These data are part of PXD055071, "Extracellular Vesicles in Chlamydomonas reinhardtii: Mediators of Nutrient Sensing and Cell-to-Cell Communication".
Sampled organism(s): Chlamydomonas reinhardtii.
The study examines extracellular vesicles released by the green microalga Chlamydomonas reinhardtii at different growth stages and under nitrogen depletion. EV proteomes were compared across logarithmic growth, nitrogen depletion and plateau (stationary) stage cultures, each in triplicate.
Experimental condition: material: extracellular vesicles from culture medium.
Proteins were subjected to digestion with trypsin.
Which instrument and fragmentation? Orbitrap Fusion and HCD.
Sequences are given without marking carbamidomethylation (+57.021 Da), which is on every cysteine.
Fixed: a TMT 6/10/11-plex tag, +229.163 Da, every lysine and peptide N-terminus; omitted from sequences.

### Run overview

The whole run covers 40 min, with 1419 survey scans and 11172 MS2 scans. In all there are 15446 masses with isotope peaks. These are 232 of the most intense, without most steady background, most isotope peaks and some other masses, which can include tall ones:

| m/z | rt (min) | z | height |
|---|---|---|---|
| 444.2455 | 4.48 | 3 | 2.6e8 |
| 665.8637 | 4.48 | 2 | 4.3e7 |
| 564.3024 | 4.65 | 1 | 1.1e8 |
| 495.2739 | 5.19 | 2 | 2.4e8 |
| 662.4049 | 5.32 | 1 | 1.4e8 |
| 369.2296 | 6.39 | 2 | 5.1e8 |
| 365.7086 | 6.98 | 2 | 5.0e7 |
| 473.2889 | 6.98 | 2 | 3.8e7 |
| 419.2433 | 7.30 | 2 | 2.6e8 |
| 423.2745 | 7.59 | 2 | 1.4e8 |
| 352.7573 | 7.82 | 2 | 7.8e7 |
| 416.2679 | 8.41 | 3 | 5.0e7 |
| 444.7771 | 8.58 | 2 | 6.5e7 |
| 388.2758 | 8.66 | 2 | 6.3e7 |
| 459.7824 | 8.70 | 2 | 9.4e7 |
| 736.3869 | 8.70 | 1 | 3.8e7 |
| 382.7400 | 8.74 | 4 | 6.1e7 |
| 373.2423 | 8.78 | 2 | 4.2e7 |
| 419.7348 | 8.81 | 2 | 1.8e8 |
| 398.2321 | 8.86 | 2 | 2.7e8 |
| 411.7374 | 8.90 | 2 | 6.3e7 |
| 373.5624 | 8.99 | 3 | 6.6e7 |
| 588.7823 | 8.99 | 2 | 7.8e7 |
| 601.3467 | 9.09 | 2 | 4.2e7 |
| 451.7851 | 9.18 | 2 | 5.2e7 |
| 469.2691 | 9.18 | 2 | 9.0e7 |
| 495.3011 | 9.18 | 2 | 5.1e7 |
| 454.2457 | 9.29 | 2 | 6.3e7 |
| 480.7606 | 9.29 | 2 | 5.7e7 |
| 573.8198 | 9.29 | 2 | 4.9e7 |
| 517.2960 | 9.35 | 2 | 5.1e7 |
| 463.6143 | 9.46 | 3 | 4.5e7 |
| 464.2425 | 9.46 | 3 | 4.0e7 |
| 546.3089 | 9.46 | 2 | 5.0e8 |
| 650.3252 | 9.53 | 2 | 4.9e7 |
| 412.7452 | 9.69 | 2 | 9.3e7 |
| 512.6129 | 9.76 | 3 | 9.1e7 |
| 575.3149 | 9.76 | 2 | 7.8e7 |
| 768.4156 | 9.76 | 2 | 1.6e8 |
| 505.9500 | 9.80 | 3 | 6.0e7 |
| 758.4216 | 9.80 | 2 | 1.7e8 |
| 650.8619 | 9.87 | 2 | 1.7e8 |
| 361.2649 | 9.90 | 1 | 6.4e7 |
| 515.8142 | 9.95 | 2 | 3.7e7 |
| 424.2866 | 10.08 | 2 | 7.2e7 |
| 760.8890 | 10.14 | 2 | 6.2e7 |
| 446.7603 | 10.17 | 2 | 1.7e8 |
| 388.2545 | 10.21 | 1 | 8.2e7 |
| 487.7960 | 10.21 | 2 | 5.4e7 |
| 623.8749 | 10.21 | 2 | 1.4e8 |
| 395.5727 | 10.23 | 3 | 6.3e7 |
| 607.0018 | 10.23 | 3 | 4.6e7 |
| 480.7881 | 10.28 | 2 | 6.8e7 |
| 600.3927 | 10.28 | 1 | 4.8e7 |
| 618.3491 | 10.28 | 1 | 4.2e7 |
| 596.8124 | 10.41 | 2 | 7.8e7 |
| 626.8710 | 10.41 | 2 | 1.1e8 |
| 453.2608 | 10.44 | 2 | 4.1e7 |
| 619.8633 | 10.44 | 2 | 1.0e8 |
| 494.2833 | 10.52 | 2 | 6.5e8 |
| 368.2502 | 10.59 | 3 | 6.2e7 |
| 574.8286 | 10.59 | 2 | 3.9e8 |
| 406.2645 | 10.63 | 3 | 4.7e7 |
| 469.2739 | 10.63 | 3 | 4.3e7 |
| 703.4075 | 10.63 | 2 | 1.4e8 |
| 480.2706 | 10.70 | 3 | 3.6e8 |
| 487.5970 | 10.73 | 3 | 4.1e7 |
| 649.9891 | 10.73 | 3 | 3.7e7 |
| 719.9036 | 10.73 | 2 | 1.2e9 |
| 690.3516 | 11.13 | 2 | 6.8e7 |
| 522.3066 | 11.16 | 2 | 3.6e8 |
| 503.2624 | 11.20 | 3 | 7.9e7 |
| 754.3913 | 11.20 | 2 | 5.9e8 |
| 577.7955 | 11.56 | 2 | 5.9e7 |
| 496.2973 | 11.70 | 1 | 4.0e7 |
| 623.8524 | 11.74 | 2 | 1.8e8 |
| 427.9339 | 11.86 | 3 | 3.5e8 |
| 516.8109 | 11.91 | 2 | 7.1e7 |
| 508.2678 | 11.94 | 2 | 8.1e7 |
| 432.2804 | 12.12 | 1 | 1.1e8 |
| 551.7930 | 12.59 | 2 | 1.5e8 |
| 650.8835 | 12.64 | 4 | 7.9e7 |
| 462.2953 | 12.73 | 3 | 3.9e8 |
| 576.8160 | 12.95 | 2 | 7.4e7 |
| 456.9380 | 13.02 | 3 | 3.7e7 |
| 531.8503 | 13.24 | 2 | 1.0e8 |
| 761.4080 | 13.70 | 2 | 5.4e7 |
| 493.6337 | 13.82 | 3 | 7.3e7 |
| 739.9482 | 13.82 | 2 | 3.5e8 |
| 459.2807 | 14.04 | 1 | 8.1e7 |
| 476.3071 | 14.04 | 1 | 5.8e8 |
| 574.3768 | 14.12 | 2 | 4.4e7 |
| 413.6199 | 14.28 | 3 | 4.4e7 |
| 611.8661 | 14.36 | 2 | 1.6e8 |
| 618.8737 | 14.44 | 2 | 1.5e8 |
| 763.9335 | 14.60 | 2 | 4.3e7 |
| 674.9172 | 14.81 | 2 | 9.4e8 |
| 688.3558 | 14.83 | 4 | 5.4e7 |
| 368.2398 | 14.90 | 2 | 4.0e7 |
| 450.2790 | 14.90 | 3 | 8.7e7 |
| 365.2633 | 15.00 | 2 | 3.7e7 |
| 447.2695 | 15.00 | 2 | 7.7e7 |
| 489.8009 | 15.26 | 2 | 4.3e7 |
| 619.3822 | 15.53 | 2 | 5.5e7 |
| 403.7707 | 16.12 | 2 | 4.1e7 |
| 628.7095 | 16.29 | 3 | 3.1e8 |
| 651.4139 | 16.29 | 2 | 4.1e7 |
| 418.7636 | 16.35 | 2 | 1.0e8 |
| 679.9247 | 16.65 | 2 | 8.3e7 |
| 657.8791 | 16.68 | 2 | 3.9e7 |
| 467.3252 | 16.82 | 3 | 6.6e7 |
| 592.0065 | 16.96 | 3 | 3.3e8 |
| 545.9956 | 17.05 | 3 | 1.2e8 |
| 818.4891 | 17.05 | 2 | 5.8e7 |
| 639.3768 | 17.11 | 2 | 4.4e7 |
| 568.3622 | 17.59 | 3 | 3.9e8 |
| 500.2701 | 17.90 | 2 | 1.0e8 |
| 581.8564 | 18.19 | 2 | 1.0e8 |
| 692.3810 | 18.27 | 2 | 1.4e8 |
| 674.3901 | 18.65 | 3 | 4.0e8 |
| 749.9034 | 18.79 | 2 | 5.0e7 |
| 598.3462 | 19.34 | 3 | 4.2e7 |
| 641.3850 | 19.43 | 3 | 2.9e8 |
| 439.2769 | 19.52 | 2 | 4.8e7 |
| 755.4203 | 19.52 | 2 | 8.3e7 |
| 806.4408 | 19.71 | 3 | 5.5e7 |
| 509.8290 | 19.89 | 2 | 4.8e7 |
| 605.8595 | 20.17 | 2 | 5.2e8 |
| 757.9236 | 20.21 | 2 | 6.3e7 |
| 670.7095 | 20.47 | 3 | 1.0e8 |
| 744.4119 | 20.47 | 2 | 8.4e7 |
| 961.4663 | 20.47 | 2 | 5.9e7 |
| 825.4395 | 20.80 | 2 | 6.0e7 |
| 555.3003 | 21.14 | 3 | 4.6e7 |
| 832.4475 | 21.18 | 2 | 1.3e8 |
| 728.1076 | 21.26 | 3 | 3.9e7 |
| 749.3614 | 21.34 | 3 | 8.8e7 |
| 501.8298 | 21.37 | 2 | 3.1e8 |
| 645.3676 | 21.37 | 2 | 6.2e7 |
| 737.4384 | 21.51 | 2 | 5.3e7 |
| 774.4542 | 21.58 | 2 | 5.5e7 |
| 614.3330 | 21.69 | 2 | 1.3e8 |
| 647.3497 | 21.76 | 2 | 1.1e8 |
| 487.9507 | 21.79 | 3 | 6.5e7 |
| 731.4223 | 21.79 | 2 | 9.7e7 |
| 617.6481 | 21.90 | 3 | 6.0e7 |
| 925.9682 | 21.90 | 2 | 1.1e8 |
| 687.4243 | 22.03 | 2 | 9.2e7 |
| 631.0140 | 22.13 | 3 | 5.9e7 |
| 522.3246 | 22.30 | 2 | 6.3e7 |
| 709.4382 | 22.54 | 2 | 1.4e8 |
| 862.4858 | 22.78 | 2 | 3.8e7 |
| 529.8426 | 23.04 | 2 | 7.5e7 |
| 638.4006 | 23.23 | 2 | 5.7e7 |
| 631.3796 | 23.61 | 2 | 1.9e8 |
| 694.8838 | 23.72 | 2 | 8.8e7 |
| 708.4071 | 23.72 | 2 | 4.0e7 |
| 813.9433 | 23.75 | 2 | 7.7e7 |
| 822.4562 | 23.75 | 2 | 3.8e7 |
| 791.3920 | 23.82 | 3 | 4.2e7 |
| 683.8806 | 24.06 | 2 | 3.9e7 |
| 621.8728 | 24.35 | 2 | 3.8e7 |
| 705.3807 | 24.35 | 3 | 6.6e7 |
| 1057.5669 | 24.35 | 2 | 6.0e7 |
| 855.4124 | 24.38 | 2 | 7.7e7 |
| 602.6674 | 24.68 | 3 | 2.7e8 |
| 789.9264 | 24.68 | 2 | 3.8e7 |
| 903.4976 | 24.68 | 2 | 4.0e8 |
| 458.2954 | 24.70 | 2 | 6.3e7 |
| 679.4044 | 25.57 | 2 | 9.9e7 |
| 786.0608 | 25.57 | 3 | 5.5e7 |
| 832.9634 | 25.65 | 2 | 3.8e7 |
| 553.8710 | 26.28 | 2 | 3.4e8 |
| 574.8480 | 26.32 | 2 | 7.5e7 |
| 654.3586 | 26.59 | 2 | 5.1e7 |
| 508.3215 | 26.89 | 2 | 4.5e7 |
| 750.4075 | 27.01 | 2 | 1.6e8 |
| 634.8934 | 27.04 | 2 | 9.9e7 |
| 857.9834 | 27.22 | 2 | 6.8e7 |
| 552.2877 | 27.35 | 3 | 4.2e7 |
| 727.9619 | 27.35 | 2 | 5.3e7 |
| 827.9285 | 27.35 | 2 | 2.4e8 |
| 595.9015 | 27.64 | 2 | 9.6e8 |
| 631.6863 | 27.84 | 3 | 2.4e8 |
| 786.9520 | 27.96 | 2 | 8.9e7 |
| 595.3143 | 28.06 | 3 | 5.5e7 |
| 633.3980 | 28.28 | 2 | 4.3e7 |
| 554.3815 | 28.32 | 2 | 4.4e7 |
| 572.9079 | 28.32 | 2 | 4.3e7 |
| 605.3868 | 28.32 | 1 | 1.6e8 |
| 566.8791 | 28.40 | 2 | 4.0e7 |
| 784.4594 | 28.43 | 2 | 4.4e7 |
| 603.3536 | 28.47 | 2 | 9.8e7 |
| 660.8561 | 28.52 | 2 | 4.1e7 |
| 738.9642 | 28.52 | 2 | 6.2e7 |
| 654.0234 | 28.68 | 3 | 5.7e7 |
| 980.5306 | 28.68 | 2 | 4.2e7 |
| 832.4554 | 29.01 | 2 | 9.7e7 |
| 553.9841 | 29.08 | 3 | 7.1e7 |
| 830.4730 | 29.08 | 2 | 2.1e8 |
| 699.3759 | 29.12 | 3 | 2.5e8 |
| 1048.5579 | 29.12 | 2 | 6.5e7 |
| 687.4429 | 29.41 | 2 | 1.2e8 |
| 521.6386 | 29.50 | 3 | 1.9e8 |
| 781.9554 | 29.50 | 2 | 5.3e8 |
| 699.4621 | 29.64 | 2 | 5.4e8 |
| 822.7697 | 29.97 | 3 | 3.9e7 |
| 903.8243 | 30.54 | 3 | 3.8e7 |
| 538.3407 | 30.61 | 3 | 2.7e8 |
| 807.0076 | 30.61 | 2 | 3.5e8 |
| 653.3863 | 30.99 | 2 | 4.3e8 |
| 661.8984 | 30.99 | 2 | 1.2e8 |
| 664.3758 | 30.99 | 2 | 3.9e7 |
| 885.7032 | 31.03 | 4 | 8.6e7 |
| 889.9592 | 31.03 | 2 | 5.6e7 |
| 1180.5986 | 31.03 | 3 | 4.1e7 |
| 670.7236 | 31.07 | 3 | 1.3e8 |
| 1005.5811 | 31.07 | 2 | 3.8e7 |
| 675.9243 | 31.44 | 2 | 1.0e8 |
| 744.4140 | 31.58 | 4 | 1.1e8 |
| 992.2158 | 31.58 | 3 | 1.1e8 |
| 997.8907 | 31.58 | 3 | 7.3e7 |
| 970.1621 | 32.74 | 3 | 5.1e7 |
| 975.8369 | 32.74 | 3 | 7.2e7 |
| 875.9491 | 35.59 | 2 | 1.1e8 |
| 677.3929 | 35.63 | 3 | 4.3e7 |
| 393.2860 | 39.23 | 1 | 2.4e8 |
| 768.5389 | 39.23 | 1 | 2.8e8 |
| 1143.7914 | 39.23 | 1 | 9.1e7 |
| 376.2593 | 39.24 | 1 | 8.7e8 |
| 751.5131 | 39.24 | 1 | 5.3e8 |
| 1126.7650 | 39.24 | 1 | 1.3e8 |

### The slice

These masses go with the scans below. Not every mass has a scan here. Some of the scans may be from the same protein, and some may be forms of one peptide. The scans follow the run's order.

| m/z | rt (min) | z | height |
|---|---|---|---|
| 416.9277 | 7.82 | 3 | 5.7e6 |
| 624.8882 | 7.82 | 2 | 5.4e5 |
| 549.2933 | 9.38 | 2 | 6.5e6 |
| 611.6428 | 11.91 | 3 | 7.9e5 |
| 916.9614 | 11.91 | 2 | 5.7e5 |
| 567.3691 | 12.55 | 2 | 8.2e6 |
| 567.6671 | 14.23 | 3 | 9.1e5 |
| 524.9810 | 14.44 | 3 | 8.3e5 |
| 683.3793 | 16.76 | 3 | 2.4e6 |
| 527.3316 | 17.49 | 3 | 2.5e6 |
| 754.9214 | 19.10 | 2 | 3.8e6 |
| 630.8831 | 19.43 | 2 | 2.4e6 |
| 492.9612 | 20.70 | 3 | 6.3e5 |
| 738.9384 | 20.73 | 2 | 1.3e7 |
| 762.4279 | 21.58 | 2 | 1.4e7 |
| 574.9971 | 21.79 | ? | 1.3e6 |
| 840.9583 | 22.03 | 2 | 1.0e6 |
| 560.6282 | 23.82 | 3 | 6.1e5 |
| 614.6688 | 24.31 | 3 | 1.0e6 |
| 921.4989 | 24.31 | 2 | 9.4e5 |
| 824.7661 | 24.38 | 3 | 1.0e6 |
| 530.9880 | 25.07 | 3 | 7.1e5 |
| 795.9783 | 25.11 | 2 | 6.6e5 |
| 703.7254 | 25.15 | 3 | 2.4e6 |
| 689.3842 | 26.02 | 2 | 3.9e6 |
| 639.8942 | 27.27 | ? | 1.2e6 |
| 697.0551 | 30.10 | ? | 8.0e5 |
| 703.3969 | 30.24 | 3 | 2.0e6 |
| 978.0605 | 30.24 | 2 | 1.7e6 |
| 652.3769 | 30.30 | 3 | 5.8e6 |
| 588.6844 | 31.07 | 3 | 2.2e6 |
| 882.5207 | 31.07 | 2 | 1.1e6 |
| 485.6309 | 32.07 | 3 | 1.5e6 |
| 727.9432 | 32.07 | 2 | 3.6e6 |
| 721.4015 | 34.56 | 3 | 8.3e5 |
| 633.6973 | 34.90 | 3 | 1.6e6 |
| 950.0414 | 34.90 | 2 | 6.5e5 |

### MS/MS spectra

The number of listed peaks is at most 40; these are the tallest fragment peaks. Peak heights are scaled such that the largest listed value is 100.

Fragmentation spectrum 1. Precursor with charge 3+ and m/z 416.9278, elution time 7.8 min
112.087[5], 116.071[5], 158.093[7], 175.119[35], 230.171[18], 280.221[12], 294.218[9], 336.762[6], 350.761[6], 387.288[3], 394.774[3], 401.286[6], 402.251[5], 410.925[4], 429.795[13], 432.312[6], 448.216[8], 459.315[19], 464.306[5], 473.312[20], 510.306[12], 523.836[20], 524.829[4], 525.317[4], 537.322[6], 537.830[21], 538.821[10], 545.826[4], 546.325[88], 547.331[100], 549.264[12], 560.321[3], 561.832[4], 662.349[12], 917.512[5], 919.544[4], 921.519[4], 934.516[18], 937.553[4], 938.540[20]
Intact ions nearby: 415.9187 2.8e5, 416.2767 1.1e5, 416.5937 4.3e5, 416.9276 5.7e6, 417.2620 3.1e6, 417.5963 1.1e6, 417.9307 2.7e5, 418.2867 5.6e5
Assignments: imm(R-NH3) at 112.087, y1-NH3 at 158.093, y1 at 175.119, cleaved tag at 230.171, b1^2+ at 294.218, b2^2+ at 350.761, b3^2+ at 401.286, precursor-H2O^3+ at 410.925, b4^2+ at 429.795, y4 at 448.216, b5-H2O^2+ at 464.306, b5^2+ at 473.312, b6^2+ at 537.830, y5 at 549.264, y6 at 662.349
What it could be:
1. KLTGSER (confidence 0.99)

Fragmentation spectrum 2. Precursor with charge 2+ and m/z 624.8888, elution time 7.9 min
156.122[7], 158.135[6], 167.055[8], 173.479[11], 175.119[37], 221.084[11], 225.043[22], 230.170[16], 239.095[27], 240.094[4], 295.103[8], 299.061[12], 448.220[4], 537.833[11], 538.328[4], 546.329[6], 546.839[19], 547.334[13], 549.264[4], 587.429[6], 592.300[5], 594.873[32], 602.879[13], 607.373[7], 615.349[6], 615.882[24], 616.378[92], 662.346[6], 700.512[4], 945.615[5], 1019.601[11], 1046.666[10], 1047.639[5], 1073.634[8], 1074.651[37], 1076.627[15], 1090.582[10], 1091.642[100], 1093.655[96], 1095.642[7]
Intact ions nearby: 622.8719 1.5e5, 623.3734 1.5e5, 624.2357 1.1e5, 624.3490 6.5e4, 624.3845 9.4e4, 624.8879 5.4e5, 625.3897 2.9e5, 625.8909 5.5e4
Same neutral mass as scan 1, at another charge and at about the same time. The peaks in common include that scan's b6^2+, y1, y4, y5 and y6.
Assignments: y1 at 175.119, cleaved tag at 230.170, y4 at 448.220, b6^2+ at 537.833, y5 at 549.264, b1 at 587.429, precursor-H2O^2+ at 615.882, precursor-NH3^2+ at 616.378, y6 at 662.346, b2 at 700.512, b5 at 945.615, a6 at 1046.666, b6 at 1074.651
What it could be:
1. KLTGSER (confidence 0.95)

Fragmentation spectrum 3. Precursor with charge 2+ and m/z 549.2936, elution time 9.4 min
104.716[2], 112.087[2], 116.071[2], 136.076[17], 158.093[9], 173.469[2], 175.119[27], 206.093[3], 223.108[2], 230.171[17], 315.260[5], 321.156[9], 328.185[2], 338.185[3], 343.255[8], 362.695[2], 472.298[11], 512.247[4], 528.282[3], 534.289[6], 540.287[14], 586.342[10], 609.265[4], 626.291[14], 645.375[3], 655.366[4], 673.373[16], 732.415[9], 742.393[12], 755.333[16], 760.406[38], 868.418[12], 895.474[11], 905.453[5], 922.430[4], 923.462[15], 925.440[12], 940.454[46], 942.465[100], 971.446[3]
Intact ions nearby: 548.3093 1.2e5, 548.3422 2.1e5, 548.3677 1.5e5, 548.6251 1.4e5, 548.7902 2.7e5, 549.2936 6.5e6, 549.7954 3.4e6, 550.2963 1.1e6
Assignments: imm(R-NH3) at 112.087, imm(Y) at 136.076, y1-NH3 at 158.093, y1 at 175.119, cleaved tag at 230.171, a1 at 315.260, y2-NH3 at 321.156, y2 at 338.185, b1 at 343.255, b2 at 472.298, y4 at 512.247, precursor-H2O^2+ at 540.287, b3 at 586.342, y5-NH3 at 609.265, y5 at 626.291, a4 at 645.375, b4-H2O at 655.366, b4 at 673.373, a5 at 732.415, b5-H2O at 742.393, y6 at 755.333, b5 at 760.406, a6 at 895.474, b6-H2O at 905.453, b6 at 923.462
What it could be:
1. LENSSYR (confidence 0.99)

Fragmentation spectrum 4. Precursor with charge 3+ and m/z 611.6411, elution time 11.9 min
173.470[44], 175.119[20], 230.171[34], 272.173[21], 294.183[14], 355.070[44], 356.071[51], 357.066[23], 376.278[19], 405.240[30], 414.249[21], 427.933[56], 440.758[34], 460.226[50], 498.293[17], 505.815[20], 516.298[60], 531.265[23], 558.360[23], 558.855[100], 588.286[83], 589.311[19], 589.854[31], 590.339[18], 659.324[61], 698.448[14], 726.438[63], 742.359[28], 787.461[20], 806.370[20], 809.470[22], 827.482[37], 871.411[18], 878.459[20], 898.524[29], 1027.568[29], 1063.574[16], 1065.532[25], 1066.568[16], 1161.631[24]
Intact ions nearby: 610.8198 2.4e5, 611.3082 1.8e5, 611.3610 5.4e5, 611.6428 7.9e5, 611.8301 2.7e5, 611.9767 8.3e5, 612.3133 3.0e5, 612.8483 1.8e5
Assignments: y1 at 175.119, cleaved tag at 230.171, y6 at 460.226, b3-H2O at 498.293, b3 at 516.298, y7 at 531.265, y8 at 588.286, y9 at 659.324, b5 at 726.438, y10-CH4SO at 742.359, y10 at 806.370, b6-H2O at 809.470, b6 at 827.482, b7 at 898.524, b8 at 1027.568
What it could be:
1. AQSPLTAEM(ox)AGAGGGGGR (confidence 0.99)

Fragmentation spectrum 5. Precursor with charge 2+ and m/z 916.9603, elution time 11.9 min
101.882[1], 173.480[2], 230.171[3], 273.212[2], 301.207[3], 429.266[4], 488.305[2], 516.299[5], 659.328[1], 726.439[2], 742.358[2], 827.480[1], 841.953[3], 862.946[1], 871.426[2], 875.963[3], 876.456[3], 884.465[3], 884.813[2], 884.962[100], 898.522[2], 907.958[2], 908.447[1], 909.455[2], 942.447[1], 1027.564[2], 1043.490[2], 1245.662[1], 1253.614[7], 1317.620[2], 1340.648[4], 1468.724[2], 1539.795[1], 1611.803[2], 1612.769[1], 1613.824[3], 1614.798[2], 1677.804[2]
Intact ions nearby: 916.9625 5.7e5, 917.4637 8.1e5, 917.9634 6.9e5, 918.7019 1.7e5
Same neutral mass as scan 4, at another charge and at about the same time. Recurring here: that scan's b3, b5, b6, b7, b8 and y9.
Assignments: cleaved tag at 230.171, a1 at 273.212, b1 at 301.207, b2 at 429.266, a3 at 488.305, b3 at 516.299, y9 at 659.328, b5 at 726.439, y10-CH4SO at 742.358, b6 at 827.480, precursor-CH4SO^2+ at 884.962, b7 at 898.522, precursor-H2O^2+ at 907.958, precursor-NH3^2+ at 908.447, y12-CH4SO at 942.447, b8 at 1027.564, y13-CH4SO at 1043.490, y15 at 1317.620, y17-CH4SO at 1468.724
What it could be:
1. AQSPLTAEM(ox)AGAGGGGGR (confidence 0.90)

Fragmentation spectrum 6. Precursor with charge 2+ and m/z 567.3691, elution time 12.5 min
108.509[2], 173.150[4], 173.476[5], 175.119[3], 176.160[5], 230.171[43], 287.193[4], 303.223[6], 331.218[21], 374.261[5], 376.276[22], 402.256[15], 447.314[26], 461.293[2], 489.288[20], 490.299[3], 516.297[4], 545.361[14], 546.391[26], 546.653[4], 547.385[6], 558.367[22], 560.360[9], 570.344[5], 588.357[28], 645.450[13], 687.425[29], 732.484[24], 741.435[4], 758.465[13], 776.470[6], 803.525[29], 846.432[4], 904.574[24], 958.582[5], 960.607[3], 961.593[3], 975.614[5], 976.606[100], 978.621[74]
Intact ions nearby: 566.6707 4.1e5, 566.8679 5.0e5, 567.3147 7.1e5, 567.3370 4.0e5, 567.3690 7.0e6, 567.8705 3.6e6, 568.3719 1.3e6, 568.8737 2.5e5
Assignments: cleaved tag at 230.171, a1 at 303.223, b1 at 331.218, a2 at 374.261, y1 at 376.276, b2 at 402.256, y2 at 447.314, a3 at 461.293, b3 at 489.288, precursor-H2O^2+ at 558.367, a4 at 560.360, b4-H2O at 570.344, b4 at 588.357, y4 at 645.450, b5 at 687.425, y5 at 732.484, b6 at 758.465, y6 at 803.525
What it could be:
1. TASVVAK (confidence 0.99)

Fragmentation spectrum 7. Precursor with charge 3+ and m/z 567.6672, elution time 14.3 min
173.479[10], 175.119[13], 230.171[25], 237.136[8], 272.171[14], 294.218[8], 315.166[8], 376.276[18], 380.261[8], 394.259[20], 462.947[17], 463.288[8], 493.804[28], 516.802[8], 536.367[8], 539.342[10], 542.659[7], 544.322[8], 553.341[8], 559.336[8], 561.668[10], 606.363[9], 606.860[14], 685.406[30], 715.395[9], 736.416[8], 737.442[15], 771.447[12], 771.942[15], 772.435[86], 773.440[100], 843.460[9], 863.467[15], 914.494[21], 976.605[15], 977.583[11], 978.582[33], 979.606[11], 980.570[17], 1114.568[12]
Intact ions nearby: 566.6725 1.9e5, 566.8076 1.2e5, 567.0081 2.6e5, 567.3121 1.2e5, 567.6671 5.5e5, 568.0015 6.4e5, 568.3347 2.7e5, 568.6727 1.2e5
Assignments: cleaved tag at 230.171, b1^2+ at 294.218, y4 at 315.166, b3^2+ at 394.259, b5^2+ at 493.804, precursor-H2O^3+ at 561.668, b7-H2O^2+ at 606.860, b8-NH3^2+ at 685.406, y7 at 715.395, y8 at 843.460, y9 at 914.494, y11 at 1114.568
What it could be:
1. KAEAQFPRPAAG (confidence 0.75)

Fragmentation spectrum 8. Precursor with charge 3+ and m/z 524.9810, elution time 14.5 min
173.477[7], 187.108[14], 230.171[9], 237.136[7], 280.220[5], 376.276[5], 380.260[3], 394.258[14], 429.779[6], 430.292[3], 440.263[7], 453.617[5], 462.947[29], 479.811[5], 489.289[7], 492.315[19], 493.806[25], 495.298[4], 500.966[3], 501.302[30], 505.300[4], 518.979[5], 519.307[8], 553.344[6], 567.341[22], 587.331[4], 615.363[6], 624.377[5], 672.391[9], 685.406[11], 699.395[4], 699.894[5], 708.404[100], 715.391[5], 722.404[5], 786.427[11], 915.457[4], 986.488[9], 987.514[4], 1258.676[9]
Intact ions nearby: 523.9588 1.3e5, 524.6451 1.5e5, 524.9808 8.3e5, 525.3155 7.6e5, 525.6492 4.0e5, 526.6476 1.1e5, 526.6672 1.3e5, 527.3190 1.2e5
Assignments: y2 at 187.108, cleaved tag at 230.171, b3^2+ at 394.258, b4^2+ at 429.779, y4 at 440.263, b5^2+ at 493.806, precursor-H2O^3+ at 518.979, precursor-NH3^3+ at 519.307, b6^2+ at 567.341, y5 at 587.331, b8-NH3^2+ at 685.406, y6 at 715.391, y7 at 786.427
What it could be:
1. KAEAQFPRPA (confidence 0.99)

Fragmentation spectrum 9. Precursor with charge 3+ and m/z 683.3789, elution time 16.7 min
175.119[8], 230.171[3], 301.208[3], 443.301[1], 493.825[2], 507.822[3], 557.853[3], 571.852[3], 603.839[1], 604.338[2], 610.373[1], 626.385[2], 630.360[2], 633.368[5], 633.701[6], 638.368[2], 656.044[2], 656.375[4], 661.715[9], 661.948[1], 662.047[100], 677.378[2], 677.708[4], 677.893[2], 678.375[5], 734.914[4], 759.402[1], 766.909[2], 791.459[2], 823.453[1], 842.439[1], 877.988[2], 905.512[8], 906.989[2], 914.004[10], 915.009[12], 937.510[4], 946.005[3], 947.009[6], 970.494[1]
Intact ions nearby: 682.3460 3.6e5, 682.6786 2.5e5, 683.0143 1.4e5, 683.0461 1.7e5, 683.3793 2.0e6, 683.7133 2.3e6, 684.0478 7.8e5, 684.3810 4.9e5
Assignments: y1 at 175.119, cleaved tag at 230.171, b4^2+ at 443.301, b5^2+ at 507.822, b6^2+ at 571.852, y5 at 630.360, precursor-CH4SO^3+ at 662.047, precursor-H2O^3+ at 677.378, precursor-NH3^3+ at 677.708, y6 at 759.402, b9^2+ at 766.909, b10^2+ at 823.453, y7-CH4SO at 842.439, b12^2+ at 937.510, y8-CH4SO at 970.494
What it could be:
1. GLKQEQM(ox)ENILDR (confidence 0.90)

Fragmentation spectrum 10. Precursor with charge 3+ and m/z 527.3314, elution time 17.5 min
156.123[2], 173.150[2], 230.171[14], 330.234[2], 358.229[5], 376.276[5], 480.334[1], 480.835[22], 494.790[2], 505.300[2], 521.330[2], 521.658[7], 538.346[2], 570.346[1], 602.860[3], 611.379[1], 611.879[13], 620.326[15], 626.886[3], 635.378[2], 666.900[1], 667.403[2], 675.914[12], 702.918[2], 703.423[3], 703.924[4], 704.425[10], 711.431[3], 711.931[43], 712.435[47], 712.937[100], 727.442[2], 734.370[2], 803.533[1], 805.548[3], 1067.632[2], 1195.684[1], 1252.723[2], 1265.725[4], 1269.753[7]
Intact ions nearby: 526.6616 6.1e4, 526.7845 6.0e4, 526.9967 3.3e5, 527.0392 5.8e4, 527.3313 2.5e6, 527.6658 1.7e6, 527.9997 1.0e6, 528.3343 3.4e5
Assignments: cleaved tag at 230.171, a1 at 330.234, b1 at 358.229, y1 at 376.276, y4^2+ at 480.835, b2 at 505.300, precursor-H2O^3+ at 521.330, precursor-NH3^3+ at 521.658, y5^2+ at 538.346, b6^2+ at 602.860, y6^2+ at 611.879, b3 at 620.326, b4 at 734.370
What it could be:
1. QFDNLKK (confidence 0.99)

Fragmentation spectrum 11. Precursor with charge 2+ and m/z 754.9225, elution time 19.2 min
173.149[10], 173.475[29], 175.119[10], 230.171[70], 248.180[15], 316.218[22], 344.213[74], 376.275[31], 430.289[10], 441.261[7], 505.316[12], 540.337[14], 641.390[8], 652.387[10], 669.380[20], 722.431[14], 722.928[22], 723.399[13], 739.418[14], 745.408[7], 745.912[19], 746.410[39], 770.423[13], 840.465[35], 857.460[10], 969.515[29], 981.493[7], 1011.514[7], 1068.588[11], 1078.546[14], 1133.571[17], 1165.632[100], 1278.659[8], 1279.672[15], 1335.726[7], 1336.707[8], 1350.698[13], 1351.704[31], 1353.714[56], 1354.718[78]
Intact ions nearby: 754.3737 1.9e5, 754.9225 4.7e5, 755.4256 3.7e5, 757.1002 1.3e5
Assignments: cleaved tag at 230.171, a1 at 316.218, b1 at 344.213, y1 at 376.275, b2 at 441.261, y2 at 505.316, b3 at 540.337, y3 at 652.387, b4 at 669.380, y4 at 739.418, precursor-H2O^2+ at 745.912, precursor-NH3^2+ at 746.410, b5 at 770.423, y5 at 840.465, b6 at 857.460, y6 at 969.515, y7 at 1068.588, b8 at 1133.571, y8 at 1165.632
What it could be:
1. NPVETSFEK (confidence 0.99)

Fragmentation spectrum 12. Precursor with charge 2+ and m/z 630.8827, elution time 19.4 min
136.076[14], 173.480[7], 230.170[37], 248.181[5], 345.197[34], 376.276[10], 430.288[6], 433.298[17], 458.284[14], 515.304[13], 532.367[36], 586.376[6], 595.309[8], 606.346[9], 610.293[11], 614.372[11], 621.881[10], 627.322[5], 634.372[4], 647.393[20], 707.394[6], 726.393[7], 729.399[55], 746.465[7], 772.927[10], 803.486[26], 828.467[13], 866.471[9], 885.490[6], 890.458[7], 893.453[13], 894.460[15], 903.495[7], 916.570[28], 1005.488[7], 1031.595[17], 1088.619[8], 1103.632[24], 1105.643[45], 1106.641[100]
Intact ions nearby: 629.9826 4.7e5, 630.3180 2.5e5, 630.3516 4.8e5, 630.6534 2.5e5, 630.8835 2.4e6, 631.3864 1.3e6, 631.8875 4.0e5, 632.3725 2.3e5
Assignments: cleaved tag at 230.170, b1 at 345.197, y1 at 376.276, a2 at 430.288, y2 at 433.298, b2 at 458.284, b3 at 515.304, y3 at 532.367, a4 at 586.376, b4 at 614.372, precursor-H2O^2+ at 621.881, y4 at 647.393, b5 at 729.399, y5 at 746.465, y6 at 803.486, b6 at 828.467, b7 at 885.490, y7 at 916.570
What it could be:
1. DLGVDVGK (confidence 0.99)

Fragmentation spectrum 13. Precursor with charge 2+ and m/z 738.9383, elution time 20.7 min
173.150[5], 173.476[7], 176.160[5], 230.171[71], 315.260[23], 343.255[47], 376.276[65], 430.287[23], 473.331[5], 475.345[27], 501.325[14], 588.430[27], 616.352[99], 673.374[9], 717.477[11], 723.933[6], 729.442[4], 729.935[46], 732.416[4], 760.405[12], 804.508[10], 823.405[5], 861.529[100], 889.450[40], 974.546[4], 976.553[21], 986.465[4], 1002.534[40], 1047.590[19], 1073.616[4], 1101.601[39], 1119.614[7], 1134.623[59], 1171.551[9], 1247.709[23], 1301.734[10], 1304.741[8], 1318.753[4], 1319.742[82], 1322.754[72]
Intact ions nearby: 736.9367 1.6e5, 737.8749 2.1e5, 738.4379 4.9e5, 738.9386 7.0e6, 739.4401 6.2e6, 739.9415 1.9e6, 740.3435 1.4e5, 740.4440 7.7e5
Assignments: cleaved tag at 230.171, a1 at 315.260, b1 at 343.255, y1 at 376.276, b2 at 430.287, a3 at 473.331, y2 at 475.345, b3 at 501.325, y3 at 588.430, b4 at 616.352, b5 at 673.374, y4 at 717.477, precursor-H2O^2+ at 729.935, a6 at 732.416, b6 at 760.405, y5 at 804.508, y6 at 861.529, b7 at 889.450, y7 at 976.553, b8 at 1002.534, y8 at 1047.590, b9 at 1101.601, y9 at 1134.623
What it could be:
1. LSADGSELVK (confidence 0.99)

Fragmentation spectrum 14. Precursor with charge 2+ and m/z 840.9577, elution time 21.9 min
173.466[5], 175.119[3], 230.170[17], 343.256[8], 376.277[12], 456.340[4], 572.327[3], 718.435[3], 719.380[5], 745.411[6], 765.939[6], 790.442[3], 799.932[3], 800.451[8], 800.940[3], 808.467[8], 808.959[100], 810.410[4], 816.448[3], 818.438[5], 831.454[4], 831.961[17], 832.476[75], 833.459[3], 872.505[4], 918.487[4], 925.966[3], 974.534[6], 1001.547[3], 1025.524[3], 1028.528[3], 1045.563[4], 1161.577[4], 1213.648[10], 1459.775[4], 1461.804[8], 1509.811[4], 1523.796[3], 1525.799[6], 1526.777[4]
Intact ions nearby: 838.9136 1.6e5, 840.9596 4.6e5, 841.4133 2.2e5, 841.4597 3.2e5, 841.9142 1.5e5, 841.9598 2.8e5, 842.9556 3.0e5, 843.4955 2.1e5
Assignments: cleaved tag at 230.170, b1 at 343.256, y1 at 376.277, b2 at 456.340, y4 at 718.435, b4 at 745.411, precursor-CH4SO^2+ at 808.959, b5 at 816.448, precursor-H2O^2+ at 831.961, y6-CH4SO at 872.505, y6-H2O at 918.487, y7-CH4SO at 1001.547, b7-CH4SO at 1028.528, y8-CH4SO at 1161.577
What it could be:
1. LLCEAM(ox)ENVK (confidence 0.90)

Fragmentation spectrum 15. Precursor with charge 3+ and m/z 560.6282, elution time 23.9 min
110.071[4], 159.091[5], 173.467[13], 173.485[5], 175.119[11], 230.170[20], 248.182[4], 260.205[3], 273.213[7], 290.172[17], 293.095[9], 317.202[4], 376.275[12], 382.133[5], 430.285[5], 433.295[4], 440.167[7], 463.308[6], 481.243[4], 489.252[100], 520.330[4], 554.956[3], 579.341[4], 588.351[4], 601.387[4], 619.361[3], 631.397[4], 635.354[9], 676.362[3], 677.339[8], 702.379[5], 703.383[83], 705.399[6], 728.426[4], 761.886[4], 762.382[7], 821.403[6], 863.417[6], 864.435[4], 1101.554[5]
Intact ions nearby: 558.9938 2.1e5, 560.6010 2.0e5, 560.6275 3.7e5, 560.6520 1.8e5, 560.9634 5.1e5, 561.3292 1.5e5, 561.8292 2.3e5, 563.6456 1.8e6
Assignments: imm(W) at 159.091, y1 at 175.119, cleaved tag at 230.170, y4^2+ at 290.172, b1 at 317.202, b2 at 430.285, y7^2+ at 489.252, precursor-NH3^3+ at 554.956, y4 at 579.341, b4 at 588.351, y5-H2O at 676.362, y5-NH3 at 677.339, b5 at 703.383, y6-NH3 at 863.417, b8 at 1101.554
What it could be:
1. SLTGDPWDTFRR (confidence 0.99)

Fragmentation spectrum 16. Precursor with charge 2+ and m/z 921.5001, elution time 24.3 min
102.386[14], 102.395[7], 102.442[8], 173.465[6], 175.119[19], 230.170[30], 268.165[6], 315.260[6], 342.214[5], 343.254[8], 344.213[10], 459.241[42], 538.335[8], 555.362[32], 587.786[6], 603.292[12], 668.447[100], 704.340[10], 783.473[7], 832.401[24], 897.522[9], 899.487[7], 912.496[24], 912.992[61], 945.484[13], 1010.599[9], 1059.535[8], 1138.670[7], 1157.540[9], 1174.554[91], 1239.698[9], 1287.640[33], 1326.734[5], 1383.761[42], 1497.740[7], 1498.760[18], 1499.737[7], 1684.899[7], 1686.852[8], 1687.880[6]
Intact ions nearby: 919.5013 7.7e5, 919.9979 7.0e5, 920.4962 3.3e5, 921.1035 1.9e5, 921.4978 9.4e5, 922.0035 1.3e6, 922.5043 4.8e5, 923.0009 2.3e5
Assignments: y1 at 175.119, cleaved tag at 230.170, PVA internal at 268.165, y3-NH3 at 342.214, b1 at 344.213, b2 at 459.241, y5-NH3 at 538.335, y5 at 555.362, b4 at 603.292, y6 at 668.447, b5 at 704.340, y7 at 783.473, b6 at 832.401, y8 at 897.522, precursor-H2O^2+ at 912.496, precursor-NH3^2+ at 912.992, b7 at 945.484, y9 at 1010.599, b8 at 1059.535, b9 at 1174.554, y11 at 1239.698, b10 at 1287.640, y12 at 1326.734, y13 at 1383.761
What it could be:
1. NDGSTQLNDIPVALR (confidence 0.99)

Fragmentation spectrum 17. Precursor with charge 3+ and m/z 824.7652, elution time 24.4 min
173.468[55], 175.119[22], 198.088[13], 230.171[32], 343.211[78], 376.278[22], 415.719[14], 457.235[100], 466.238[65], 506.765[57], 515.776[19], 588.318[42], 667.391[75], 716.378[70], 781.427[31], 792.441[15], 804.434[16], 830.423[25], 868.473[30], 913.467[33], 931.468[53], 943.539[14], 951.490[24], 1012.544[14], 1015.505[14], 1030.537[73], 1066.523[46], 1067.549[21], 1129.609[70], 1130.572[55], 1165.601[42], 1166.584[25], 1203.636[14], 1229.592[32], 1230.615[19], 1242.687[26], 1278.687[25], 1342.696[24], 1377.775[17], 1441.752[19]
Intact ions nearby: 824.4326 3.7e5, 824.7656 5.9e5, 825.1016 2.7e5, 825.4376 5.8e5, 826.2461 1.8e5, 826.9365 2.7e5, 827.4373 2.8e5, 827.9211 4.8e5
Assignments: y1 at 175.119, cleaved tag at 230.171, y3 at 343.211, b4 at 588.318, y6 at 667.391, b5 at 716.378, y7 at 781.427, b6 at 830.423, y8 at 868.473, b7-H2O at 913.467, b7 at 931.468, b8-H2O at 1012.544, y9 at 1015.505, b8 at 1030.537, y10-CH4SO at 1066.523, b9 at 1129.609, y11-CH4SO at 1165.601, y11 at 1229.592, b10 at 1242.687, y12-CH4SO at 1278.687, y12 at 1342.696, y13 at 1441.752
What it could be:
1. ETGAQNTVVIVDM(ox)SNPLNPAR isolated at M+1 (confidence 0.99)

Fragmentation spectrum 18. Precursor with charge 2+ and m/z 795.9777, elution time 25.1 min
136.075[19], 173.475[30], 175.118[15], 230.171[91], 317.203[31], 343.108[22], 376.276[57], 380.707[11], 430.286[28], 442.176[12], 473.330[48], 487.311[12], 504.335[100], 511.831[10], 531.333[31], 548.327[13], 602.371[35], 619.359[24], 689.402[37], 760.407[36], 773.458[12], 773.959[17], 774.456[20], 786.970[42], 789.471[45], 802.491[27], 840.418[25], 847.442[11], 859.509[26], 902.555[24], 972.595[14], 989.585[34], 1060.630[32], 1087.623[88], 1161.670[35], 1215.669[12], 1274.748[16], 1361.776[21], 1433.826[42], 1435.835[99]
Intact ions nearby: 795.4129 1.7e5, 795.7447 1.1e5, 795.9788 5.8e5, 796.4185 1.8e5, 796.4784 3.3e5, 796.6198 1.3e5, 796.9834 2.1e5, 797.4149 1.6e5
Assignments: cleaved tag at 230.171, b1 at 317.203, y1 at 376.276, b2 at 430.286, y2-NH3 at 487.311, y2 at 504.335, b3 at 531.333, b4 at 602.371, y3 at 619.359, b5 at 689.402, precursor-H2O^2+ at 786.970, y5 at 789.471, b6 at 802.491, b7 at 859.509, y6 at 902.555, b8 at 972.595, y7 at 989.585, y8 at 1060.630, b9 at 1087.623, y9 at 1161.670, b10 at 1215.669, y10 at 1274.748
What it could be:
1. SLTASLGLDQK (confidence 0.99)

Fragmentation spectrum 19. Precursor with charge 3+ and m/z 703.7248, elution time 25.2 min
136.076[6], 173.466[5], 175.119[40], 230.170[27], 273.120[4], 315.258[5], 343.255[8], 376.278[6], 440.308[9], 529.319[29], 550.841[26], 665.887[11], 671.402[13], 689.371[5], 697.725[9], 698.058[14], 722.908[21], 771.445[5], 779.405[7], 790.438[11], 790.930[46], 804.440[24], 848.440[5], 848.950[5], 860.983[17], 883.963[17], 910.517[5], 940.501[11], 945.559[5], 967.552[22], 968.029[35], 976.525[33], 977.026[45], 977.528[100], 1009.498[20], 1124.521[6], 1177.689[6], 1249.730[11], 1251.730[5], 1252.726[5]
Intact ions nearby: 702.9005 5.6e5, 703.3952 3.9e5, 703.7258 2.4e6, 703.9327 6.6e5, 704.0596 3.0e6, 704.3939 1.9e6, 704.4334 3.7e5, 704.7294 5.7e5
Assignments: imm(Y) at 136.076, y1 at 175.119, cleaved tag at 230.170, y2-NH3 at 273.120, a1 at 315.258, b1 at 343.255, b3 at 529.319, b6^2+ at 550.841, b8^2+ at 665.887, precursor-H2O^3+ at 697.725, precursor-H2O^3+ isotope at 698.058, b9^2+ at 722.908, y6 at 779.405, y11^2+ at 790.930, b10^2+ at 804.440, y12^2+ at 848.440, b11^2+ at 860.983, y13^2+ at 883.963, b12^2+ at 910.517, b13^2+ at 968.029, y8 at 1009.498, y9 at 1124.521
What it could be:
1. LADVKDTENYLVDR (confidence 0.99)

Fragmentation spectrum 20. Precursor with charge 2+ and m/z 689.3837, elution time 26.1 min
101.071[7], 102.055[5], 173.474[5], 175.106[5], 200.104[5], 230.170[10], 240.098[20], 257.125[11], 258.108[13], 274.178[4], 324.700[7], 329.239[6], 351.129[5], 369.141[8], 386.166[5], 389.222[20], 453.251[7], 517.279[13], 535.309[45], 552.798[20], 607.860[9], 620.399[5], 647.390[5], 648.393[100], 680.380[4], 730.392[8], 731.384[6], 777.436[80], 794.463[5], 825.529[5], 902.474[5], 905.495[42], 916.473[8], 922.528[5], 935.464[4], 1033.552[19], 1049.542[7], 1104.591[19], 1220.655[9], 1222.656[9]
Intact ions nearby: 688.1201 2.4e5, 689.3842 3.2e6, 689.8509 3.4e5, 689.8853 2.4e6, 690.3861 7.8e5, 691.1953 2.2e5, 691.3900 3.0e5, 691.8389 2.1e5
Assignments: imm(Q) at 101.071, imm(E) at 102.055, y2 at 175.106, QA internal at 200.104, cleaved tag at 230.170, EQ-H2O internal at 240.098, QQ internal at 257.125, EQ internal at 258.108, y3 at 274.178, EQQ internal at 386.166, b3 at 535.309, a4 at 620.399, b4 at 648.393, precursor-H2O^2+ at 680.380, b5 at 777.436, b6 at 905.495, b7 at 1033.552, b8 at 1104.591
What it could be:
1. SFAIEQQAVGV (confidence 0.99)

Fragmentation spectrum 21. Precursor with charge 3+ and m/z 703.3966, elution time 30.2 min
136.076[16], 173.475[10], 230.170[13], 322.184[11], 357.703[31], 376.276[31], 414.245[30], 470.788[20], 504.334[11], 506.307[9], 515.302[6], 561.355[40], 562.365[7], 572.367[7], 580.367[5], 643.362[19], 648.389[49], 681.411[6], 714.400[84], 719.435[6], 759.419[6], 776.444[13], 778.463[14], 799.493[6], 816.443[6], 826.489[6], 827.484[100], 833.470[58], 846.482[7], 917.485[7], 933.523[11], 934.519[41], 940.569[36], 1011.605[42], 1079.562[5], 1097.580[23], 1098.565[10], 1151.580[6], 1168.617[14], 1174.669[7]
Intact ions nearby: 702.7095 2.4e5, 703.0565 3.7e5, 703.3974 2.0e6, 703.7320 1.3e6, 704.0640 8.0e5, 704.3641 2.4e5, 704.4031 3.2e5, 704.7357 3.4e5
Assignments: imm(Y) at 136.076, cleaved tag at 230.170, y1 at 376.276, y2 at 504.334, b3 at 515.302, y3 at 561.355, b4 at 643.362, y4 at 648.389, b5 at 714.400, y5-NH3 at 759.419, y5 at 776.444, a6 at 799.493, y6-NH3 at 816.443, b6 at 827.484, y6 at 833.470, y7-NH3 at 917.485, y7 at 934.519, b7 at 940.569, b8 at 1011.605, y8-H2O at 1079.562, y8 at 1097.580, y9 at 1168.617, b9 at 1174.669
What it could be:
1. GDIQALIAYTGQSGQK (confidence 0.99)

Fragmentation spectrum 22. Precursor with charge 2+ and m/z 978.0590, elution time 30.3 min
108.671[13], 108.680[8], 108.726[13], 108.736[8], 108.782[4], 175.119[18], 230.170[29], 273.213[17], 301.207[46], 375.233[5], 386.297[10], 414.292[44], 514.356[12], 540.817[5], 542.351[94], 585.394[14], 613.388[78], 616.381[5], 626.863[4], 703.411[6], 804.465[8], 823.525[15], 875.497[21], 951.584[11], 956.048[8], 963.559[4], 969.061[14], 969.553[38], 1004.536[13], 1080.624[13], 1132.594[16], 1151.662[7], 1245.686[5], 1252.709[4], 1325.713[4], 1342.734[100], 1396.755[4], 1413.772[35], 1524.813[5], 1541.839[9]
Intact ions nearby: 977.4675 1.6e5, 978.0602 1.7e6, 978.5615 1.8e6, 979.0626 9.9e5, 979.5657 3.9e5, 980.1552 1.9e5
Assignments: y1 at 175.119, cleaved tag at 230.170, a1 at 273.213, b1 at 301.207, y3 at 375.233, a2 at 386.297, b2 at 414.292, a3 at 514.356, b3 at 542.351, a4 at 585.394, b4 at 613.388, y6 at 616.381, y7 at 703.411, y8 at 804.465, b6 at 823.525, y9 at 875.497, b7 at 951.584, precursor-H2O^2+ at 969.061, precursor-NH3^2+ at 969.553, y10 at 1004.536, b8 at 1080.624, y11 at 1132.594, b9 at 1151.662, y12 at 1245.686, b10 at 1252.709, y13-NH3 at 1325.713, y13 at 1342.734, b12 at 1396.755, y14 at 1413.772, y15-NH3 at 1524.813, y15 at 1541.839
What it could be:
1. ALQAPIQEATSGLASIR (confidence 0.99)

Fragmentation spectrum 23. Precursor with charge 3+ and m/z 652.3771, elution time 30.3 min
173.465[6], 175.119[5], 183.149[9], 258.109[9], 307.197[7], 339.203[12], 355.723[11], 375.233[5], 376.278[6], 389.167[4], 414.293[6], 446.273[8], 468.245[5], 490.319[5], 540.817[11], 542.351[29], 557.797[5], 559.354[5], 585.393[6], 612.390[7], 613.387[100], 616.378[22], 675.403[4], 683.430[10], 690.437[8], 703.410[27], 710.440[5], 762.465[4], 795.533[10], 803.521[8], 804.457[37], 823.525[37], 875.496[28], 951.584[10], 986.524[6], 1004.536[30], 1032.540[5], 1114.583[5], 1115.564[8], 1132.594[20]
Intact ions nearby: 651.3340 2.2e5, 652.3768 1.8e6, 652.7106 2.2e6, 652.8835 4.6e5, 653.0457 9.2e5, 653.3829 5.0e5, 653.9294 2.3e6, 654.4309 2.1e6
Same neutral mass as scan 22, at another charge and at about the same time. Recurring here: that scan's y1, y3, y6, y7, y8, y9, y10 and y11.
Assignments: y1 at 175.119, QE internal at 258.109, PIQ internal at 339.203, y3 at 375.233, EATS internal at 389.167, b2 at 414.293, y4 at 446.273, PIQE internal at 468.245, b3 at 542.351, y11-H2O^2+ at 557.797, y5 at 559.354, a4 at 585.393, b4 at 613.387, y6 at 616.378, y7 at 703.410, b5 at 710.440, a6 at 795.533, y8 at 804.457, b6 at 823.525, y9 at 875.496, b7 at 951.584, y10-H2O at 986.524, y10 at 1004.536, y11-H2O at 1114.583, y11-NH3 at 1115.564, y11 at 1132.594
What it could be:
1. ALQAPIQEATSGLASIR (confidence 0.99)

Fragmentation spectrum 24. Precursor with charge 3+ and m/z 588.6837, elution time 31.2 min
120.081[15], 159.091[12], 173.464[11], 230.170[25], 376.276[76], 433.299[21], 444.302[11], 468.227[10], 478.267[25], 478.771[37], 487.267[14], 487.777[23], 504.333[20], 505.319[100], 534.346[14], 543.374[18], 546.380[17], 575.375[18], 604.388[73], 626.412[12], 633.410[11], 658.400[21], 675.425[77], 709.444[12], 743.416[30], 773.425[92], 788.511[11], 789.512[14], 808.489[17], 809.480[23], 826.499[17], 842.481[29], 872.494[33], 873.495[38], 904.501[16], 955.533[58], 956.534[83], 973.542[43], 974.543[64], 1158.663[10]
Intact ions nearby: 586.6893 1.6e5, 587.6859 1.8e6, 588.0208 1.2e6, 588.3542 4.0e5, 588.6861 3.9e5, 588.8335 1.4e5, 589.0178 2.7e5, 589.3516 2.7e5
Assignments: imm(F) at 120.081, cleaved tag at 230.170, y1 at 376.276, y2 at 504.333, y3 at 575.375, b5 at 743.416, y5 at 809.480, b6 at 842.481
What it could be:
1. DTPSLVISFAQK (confidence 0.90)
Likely also present: TIVDDVTIAVEK (3+), giving b2 at 444.302, y2 at 505.319, b3 at 543.374, y3 at 604.388, b4 at 658.400, y4 at 675.425, b5 at 773.425, y5 at 788.511, b6 at 872.494, b7 at 973.542

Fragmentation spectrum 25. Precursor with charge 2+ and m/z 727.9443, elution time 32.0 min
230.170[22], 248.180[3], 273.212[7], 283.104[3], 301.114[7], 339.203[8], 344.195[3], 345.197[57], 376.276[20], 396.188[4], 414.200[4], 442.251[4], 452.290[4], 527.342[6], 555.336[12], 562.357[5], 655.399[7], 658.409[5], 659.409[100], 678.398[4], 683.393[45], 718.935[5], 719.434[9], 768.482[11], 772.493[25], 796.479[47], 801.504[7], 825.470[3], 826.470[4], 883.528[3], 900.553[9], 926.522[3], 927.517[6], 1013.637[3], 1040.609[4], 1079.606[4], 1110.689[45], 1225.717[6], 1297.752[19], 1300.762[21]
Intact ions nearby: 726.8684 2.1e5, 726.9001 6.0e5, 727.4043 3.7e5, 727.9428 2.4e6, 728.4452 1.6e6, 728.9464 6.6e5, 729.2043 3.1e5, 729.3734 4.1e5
Assignments: cleaved tag at 230.170, PLQ internal at 339.203, b1 at 345.197, y1 at 376.276, b2 at 442.251, PLQL internal at 452.290, a3 at 527.342, b3 at 555.336, y2 at 562.357, a4 at 655.399, y3 at 659.409, b4 at 683.393, precursor-H2O^2+ at 718.935, precursor-NH3^2+ at 719.434, a5 at 768.482, y4 at 772.493, b5 at 796.479, y5-NH3 at 883.528, y5 at 900.553, y6 at 1013.637, b7 at 1079.606, y7 at 1110.689
What it could be:
1. DPLQLPWK (confidence 0.99)

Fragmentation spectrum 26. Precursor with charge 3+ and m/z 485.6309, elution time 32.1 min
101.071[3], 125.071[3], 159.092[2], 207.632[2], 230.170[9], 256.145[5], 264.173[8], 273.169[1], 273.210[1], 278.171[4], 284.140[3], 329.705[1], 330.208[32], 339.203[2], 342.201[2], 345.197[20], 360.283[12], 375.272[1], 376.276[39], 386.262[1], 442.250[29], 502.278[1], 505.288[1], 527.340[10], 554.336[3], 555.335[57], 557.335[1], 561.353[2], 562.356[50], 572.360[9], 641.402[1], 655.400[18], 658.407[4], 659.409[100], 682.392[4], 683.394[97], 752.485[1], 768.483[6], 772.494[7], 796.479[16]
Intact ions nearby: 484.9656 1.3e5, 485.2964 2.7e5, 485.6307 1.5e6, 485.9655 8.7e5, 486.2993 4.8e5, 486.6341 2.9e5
The same neutral mass as scan 25, at another charge and at about the same time. Recurring here: scan 25's b2, b3, b4, b5, y1, y2, y3 and y4.
Assignments: imm(Q) at 101.071, imm(W) at 159.092, cleaved tag at 230.170, PW-CO internal at 256.145, y2-NH3^2+ at 273.169, PW internal at 284.140, y3^2+ at 330.208, PLQ internal at 339.203, b1 at 345.197, y1 at 376.276, b2 at 442.250, a3 at 527.340, b3 at 555.335, y2 at 562.356, y3-H2O at 641.402, a4 at 655.400, y3 at 659.409, b4 at 683.394, a5 at 768.483, y4 at 772.494, b5 at 796.479
What it could be:
1. DPLQLPWK (confidence 0.99)

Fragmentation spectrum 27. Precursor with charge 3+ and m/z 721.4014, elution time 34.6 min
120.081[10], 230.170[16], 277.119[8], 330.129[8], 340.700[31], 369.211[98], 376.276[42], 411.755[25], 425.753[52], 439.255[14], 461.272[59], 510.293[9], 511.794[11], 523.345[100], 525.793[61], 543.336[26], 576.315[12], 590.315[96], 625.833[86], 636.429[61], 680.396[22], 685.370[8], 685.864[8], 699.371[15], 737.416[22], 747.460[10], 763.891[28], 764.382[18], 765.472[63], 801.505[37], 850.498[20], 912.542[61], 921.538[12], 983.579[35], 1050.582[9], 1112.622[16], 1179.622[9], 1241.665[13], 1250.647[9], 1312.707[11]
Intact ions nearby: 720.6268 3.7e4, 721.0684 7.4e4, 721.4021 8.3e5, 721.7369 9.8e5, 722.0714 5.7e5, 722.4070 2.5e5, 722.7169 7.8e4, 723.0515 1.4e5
Assignments: imm(F) at 120.081, cleaved tag at 230.170, FE internal at 277.119, AEE internal at 330.129, b4^2+ at 340.700, b5^2+ at 369.211, y1 at 376.276, b6^2+ at 425.753, b7^2+ at 461.272, y2 at 523.345, b8^2+ at 525.793, b3 at 543.336, b9^2+ at 590.315, b10^2+ at 625.833, y3 at 636.429, b4 at 680.396, b11^2+ at 699.371, b5 at 737.416, y4-H2O at 747.460, b12^2+ at 763.891, y4 at 765.472, b6 at 850.498, y5 at 912.542, b7 at 921.538, y6 at 983.579, b8 at 1050.582, y7 at 1112.622, b9 at 1179.622, y8 at 1241.665, y9 at 1312.707
What it could be:
1. AIEHGLAEEAFEIFK (confidence 0.99)

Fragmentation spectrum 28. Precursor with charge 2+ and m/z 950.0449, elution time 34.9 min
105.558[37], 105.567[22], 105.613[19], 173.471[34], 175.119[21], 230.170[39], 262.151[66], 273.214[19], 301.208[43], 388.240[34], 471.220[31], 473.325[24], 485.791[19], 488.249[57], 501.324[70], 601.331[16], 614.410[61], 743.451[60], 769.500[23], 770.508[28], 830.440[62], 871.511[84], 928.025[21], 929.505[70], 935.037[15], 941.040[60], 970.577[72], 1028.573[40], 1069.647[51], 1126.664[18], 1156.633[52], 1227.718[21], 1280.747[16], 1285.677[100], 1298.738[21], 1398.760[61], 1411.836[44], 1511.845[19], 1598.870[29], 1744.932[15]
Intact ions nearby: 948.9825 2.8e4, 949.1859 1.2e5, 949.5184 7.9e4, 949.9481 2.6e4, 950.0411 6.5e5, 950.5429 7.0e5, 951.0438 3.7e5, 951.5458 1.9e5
Assignments: y1 at 175.119, cleaved tag at 230.170, y2 at 262.151, a1 at 273.214, b1 at 301.208, b2 at 388.240, y4-NH3 at 471.220, a3 at 473.325, y4 at 488.249, b3 at 501.324, y5 at 601.331, b4 at 614.410, b5 at 743.451, y8 at 830.440, b6 at 871.511, y9 at 929.505, precursor-H2O^2+ at 941.040, b7 at 970.577, y10 at 1028.573, b8 at 1069.647, b9 at 1126.664, y11 at 1156.633, b10 at 1227.718, b11-H2O at 1280.747, y12 at 1285.677, y13 at 1398.760, b12 at 1411.836, y14 at 1511.845, y15 at 1598.870
What it could be:
1. ASLIEQVVGTALPESR (confidence 0.99)

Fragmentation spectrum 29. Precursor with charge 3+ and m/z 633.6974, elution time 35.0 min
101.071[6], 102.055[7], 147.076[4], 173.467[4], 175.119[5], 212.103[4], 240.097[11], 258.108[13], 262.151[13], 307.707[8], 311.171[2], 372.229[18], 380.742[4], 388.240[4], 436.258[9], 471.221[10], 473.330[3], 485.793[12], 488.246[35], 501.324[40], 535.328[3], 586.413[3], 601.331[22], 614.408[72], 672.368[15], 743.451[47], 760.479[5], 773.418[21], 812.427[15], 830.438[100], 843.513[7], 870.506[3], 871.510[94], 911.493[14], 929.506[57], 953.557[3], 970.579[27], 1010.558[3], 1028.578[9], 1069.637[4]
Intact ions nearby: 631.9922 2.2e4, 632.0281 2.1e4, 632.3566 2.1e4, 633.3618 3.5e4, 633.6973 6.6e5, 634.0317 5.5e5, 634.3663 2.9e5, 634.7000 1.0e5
Same neutral mass as scan 28, at another charge and at about the same time. The peaks in common include scan 28's b8, y1, y2, y4, y5, y8, y9 and y10.
Assignments: imm(Q) at 101.071, imm(E) at 102.055, y1 at 175.119, EQ-H2O internal at 240.097, EQ internal at 258.108, y2 at 262.151, b2 at 388.240, y4-NH3 at 471.221, a3 at 473.330, y4 at 488.246, b3 at 501.324, a4 at 586.413, y5 at 601.331, b4 at 614.408, y6 at 672.368, b5 at 743.451, y7 at 773.418, y8-H2O at 812.427, y8 at 830.438, a6 at 843.513, b6 at 871.510, y9-H2O at 911.493, y9 at 929.506, b7-NH3 at 953.557, b7 at 970.579, y10-H2O at 1010.558, y10 at 1028.578, b8 at 1069.637
What it could be:
1. ASLIEQVVGTALPESR (confidence 0.99)

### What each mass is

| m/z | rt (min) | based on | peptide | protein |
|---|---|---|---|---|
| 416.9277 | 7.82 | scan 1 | KLTGSER | CPKG1 |
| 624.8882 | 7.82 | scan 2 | KLTGSER | CPKG1 |
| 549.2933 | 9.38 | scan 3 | LENSSYR | EF-hand domain-containing protein (A0A2K3CQ62) |
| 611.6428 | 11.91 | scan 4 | AQSPLTAEM(ox)AGAGGGGGR | EF-hand domain-containing protein (A0A2K3CQ62) |
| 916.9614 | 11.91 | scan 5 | AQSPLTAEM(ox)AGAGGGGGR | EF-hand domain-containing protein (A0A2K3CQ62) |
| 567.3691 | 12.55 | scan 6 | TASVVAK | CPKG1 |
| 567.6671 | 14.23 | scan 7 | KAEAQFPRPAAG (uncertain) | 60S ribosomal protein L13 (A8IUV7), if the peptide is right |
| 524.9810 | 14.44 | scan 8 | KAEAQFPRPA | 60S ribosomal protein L13 (A8IUV7) |
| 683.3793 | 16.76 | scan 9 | GLKQEQM(ox)ENILDR | CPKG1 |
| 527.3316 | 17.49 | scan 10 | QFDNLKK | EF-hand domain-containing protein (A0A2K3CQ62) |
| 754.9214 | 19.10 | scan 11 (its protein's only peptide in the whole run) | NPVETSFEK | psaA (rests on one peptide) |
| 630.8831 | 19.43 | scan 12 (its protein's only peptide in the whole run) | DLGVDVGK | Alpha-1,4 glucan phosphorylase (A8IYK1) (rests on one peptide) |
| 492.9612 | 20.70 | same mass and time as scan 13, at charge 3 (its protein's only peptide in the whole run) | LSADGSELVK | Uncharacterized protein (A8J9F6) (rests on one peptide) |
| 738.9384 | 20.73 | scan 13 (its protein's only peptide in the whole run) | LSADGSELVK | Uncharacterized protein (A8J9F6) (rests on one peptide) |
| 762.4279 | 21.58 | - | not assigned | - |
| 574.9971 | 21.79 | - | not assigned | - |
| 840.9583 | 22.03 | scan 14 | LLCEAM(ox)ENVK | EF-hand domain-containing protein (A0A2K3CQ62) |
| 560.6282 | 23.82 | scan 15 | SLTGDPWDTFRR | CPKG1 |
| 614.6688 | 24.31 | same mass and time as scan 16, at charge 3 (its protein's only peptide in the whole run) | NDGSTQLNDIPVALR | Uncharacterized protein (A0A2K3CRT2) (rests on one peptide) |
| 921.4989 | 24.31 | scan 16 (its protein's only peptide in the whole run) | NDGSTQLNDIPVALR | Uncharacterized protein (A0A2K3CRT2) (rests on one peptide) |
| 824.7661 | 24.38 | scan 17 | ETGAQNTVVIVDM(ox)SNPLNPAR isolated at M+1 | Clathrin heavy chain (A0A2K3E2B8) |
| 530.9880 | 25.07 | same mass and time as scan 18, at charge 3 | SLTASLGLDQK | EF-hand domain-containing protein (A0A2K3CQ62) |
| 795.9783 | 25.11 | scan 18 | SLTASLGLDQK | EF-hand domain-containing protein (A0A2K3CQ62) |
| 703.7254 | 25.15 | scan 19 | LADVKDTENYLVDR | EF-hand domain-containing protein (A0A2K3CQ62) |
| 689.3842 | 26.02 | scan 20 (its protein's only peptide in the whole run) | SFAIEQQAVGV | Uncharacterized protein (A0A2K3DD56) (rests on one peptide) |
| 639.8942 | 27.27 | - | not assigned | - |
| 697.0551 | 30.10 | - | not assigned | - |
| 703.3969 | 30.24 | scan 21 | GDIQALIAYTGQSGQK | Clathrin heavy chain (A0A2K3E2B8) |
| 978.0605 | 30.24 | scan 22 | ALQAPIQEATSGLASIR | EF-hand domain-containing protein (A0A2K3CQ62) |
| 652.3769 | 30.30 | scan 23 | ALQAPIQEATSGLASIR | EF-hand domain-containing protein (A0A2K3CQ62) |
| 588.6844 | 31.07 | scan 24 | DTPSLVISFAQK | Clathrin heavy chain (A0A2K3E2B8) |
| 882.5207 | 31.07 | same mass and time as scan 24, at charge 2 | DTPSLVISFAQK | Clathrin heavy chain (A0A2K3E2B8) |
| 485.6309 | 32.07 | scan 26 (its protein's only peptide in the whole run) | DPLQLPWK | GAPA (rests on one peptide) |
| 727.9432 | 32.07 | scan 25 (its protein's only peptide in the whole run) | DPLQLPWK | GAPA (rests on one peptide) |
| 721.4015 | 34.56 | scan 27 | AIEHGLAEEAFEIFK | Clathrin heavy chain (A0A2K3E2B8) |
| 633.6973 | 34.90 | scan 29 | ASLIEQVVGTALPESR | Clathrin heavy chain (A0A2K3E2B8) |
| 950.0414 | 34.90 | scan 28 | ASLIEQVVGTALPESR | Clathrin heavy chain (A0A2K3E2B8) |

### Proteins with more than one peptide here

- Scans 1, 2, 6, 9 and 15: 4 peptides of cGMP-dependent protein kinase (CPKG1, Q695H0). These scans cover residues 261-267, 430-442, 619-625 and 902-913 of its 1027 residues.
- Scans 3, 4, 5, 10, 14, 18, 19, 22 and 23: 7 peptides of EF-hand domain-containing protein (CHLRE_17g718900v5, A0A2K3CQ62). These scans cover residues 58-75, 536-552, 693-702, 787-800, 807-813 and 1103-1120 of its 1155 residues.
- Scans 17, 21, 24, 27, 28 and 29: 5 peptides of Clathrin heavy chain (CHLRE_02g101400v5, A0A2K3E2B8). These scans cover residues 40-60, 218-229, 507-522, 979-994 and 1070-1084 of its 1711 residues.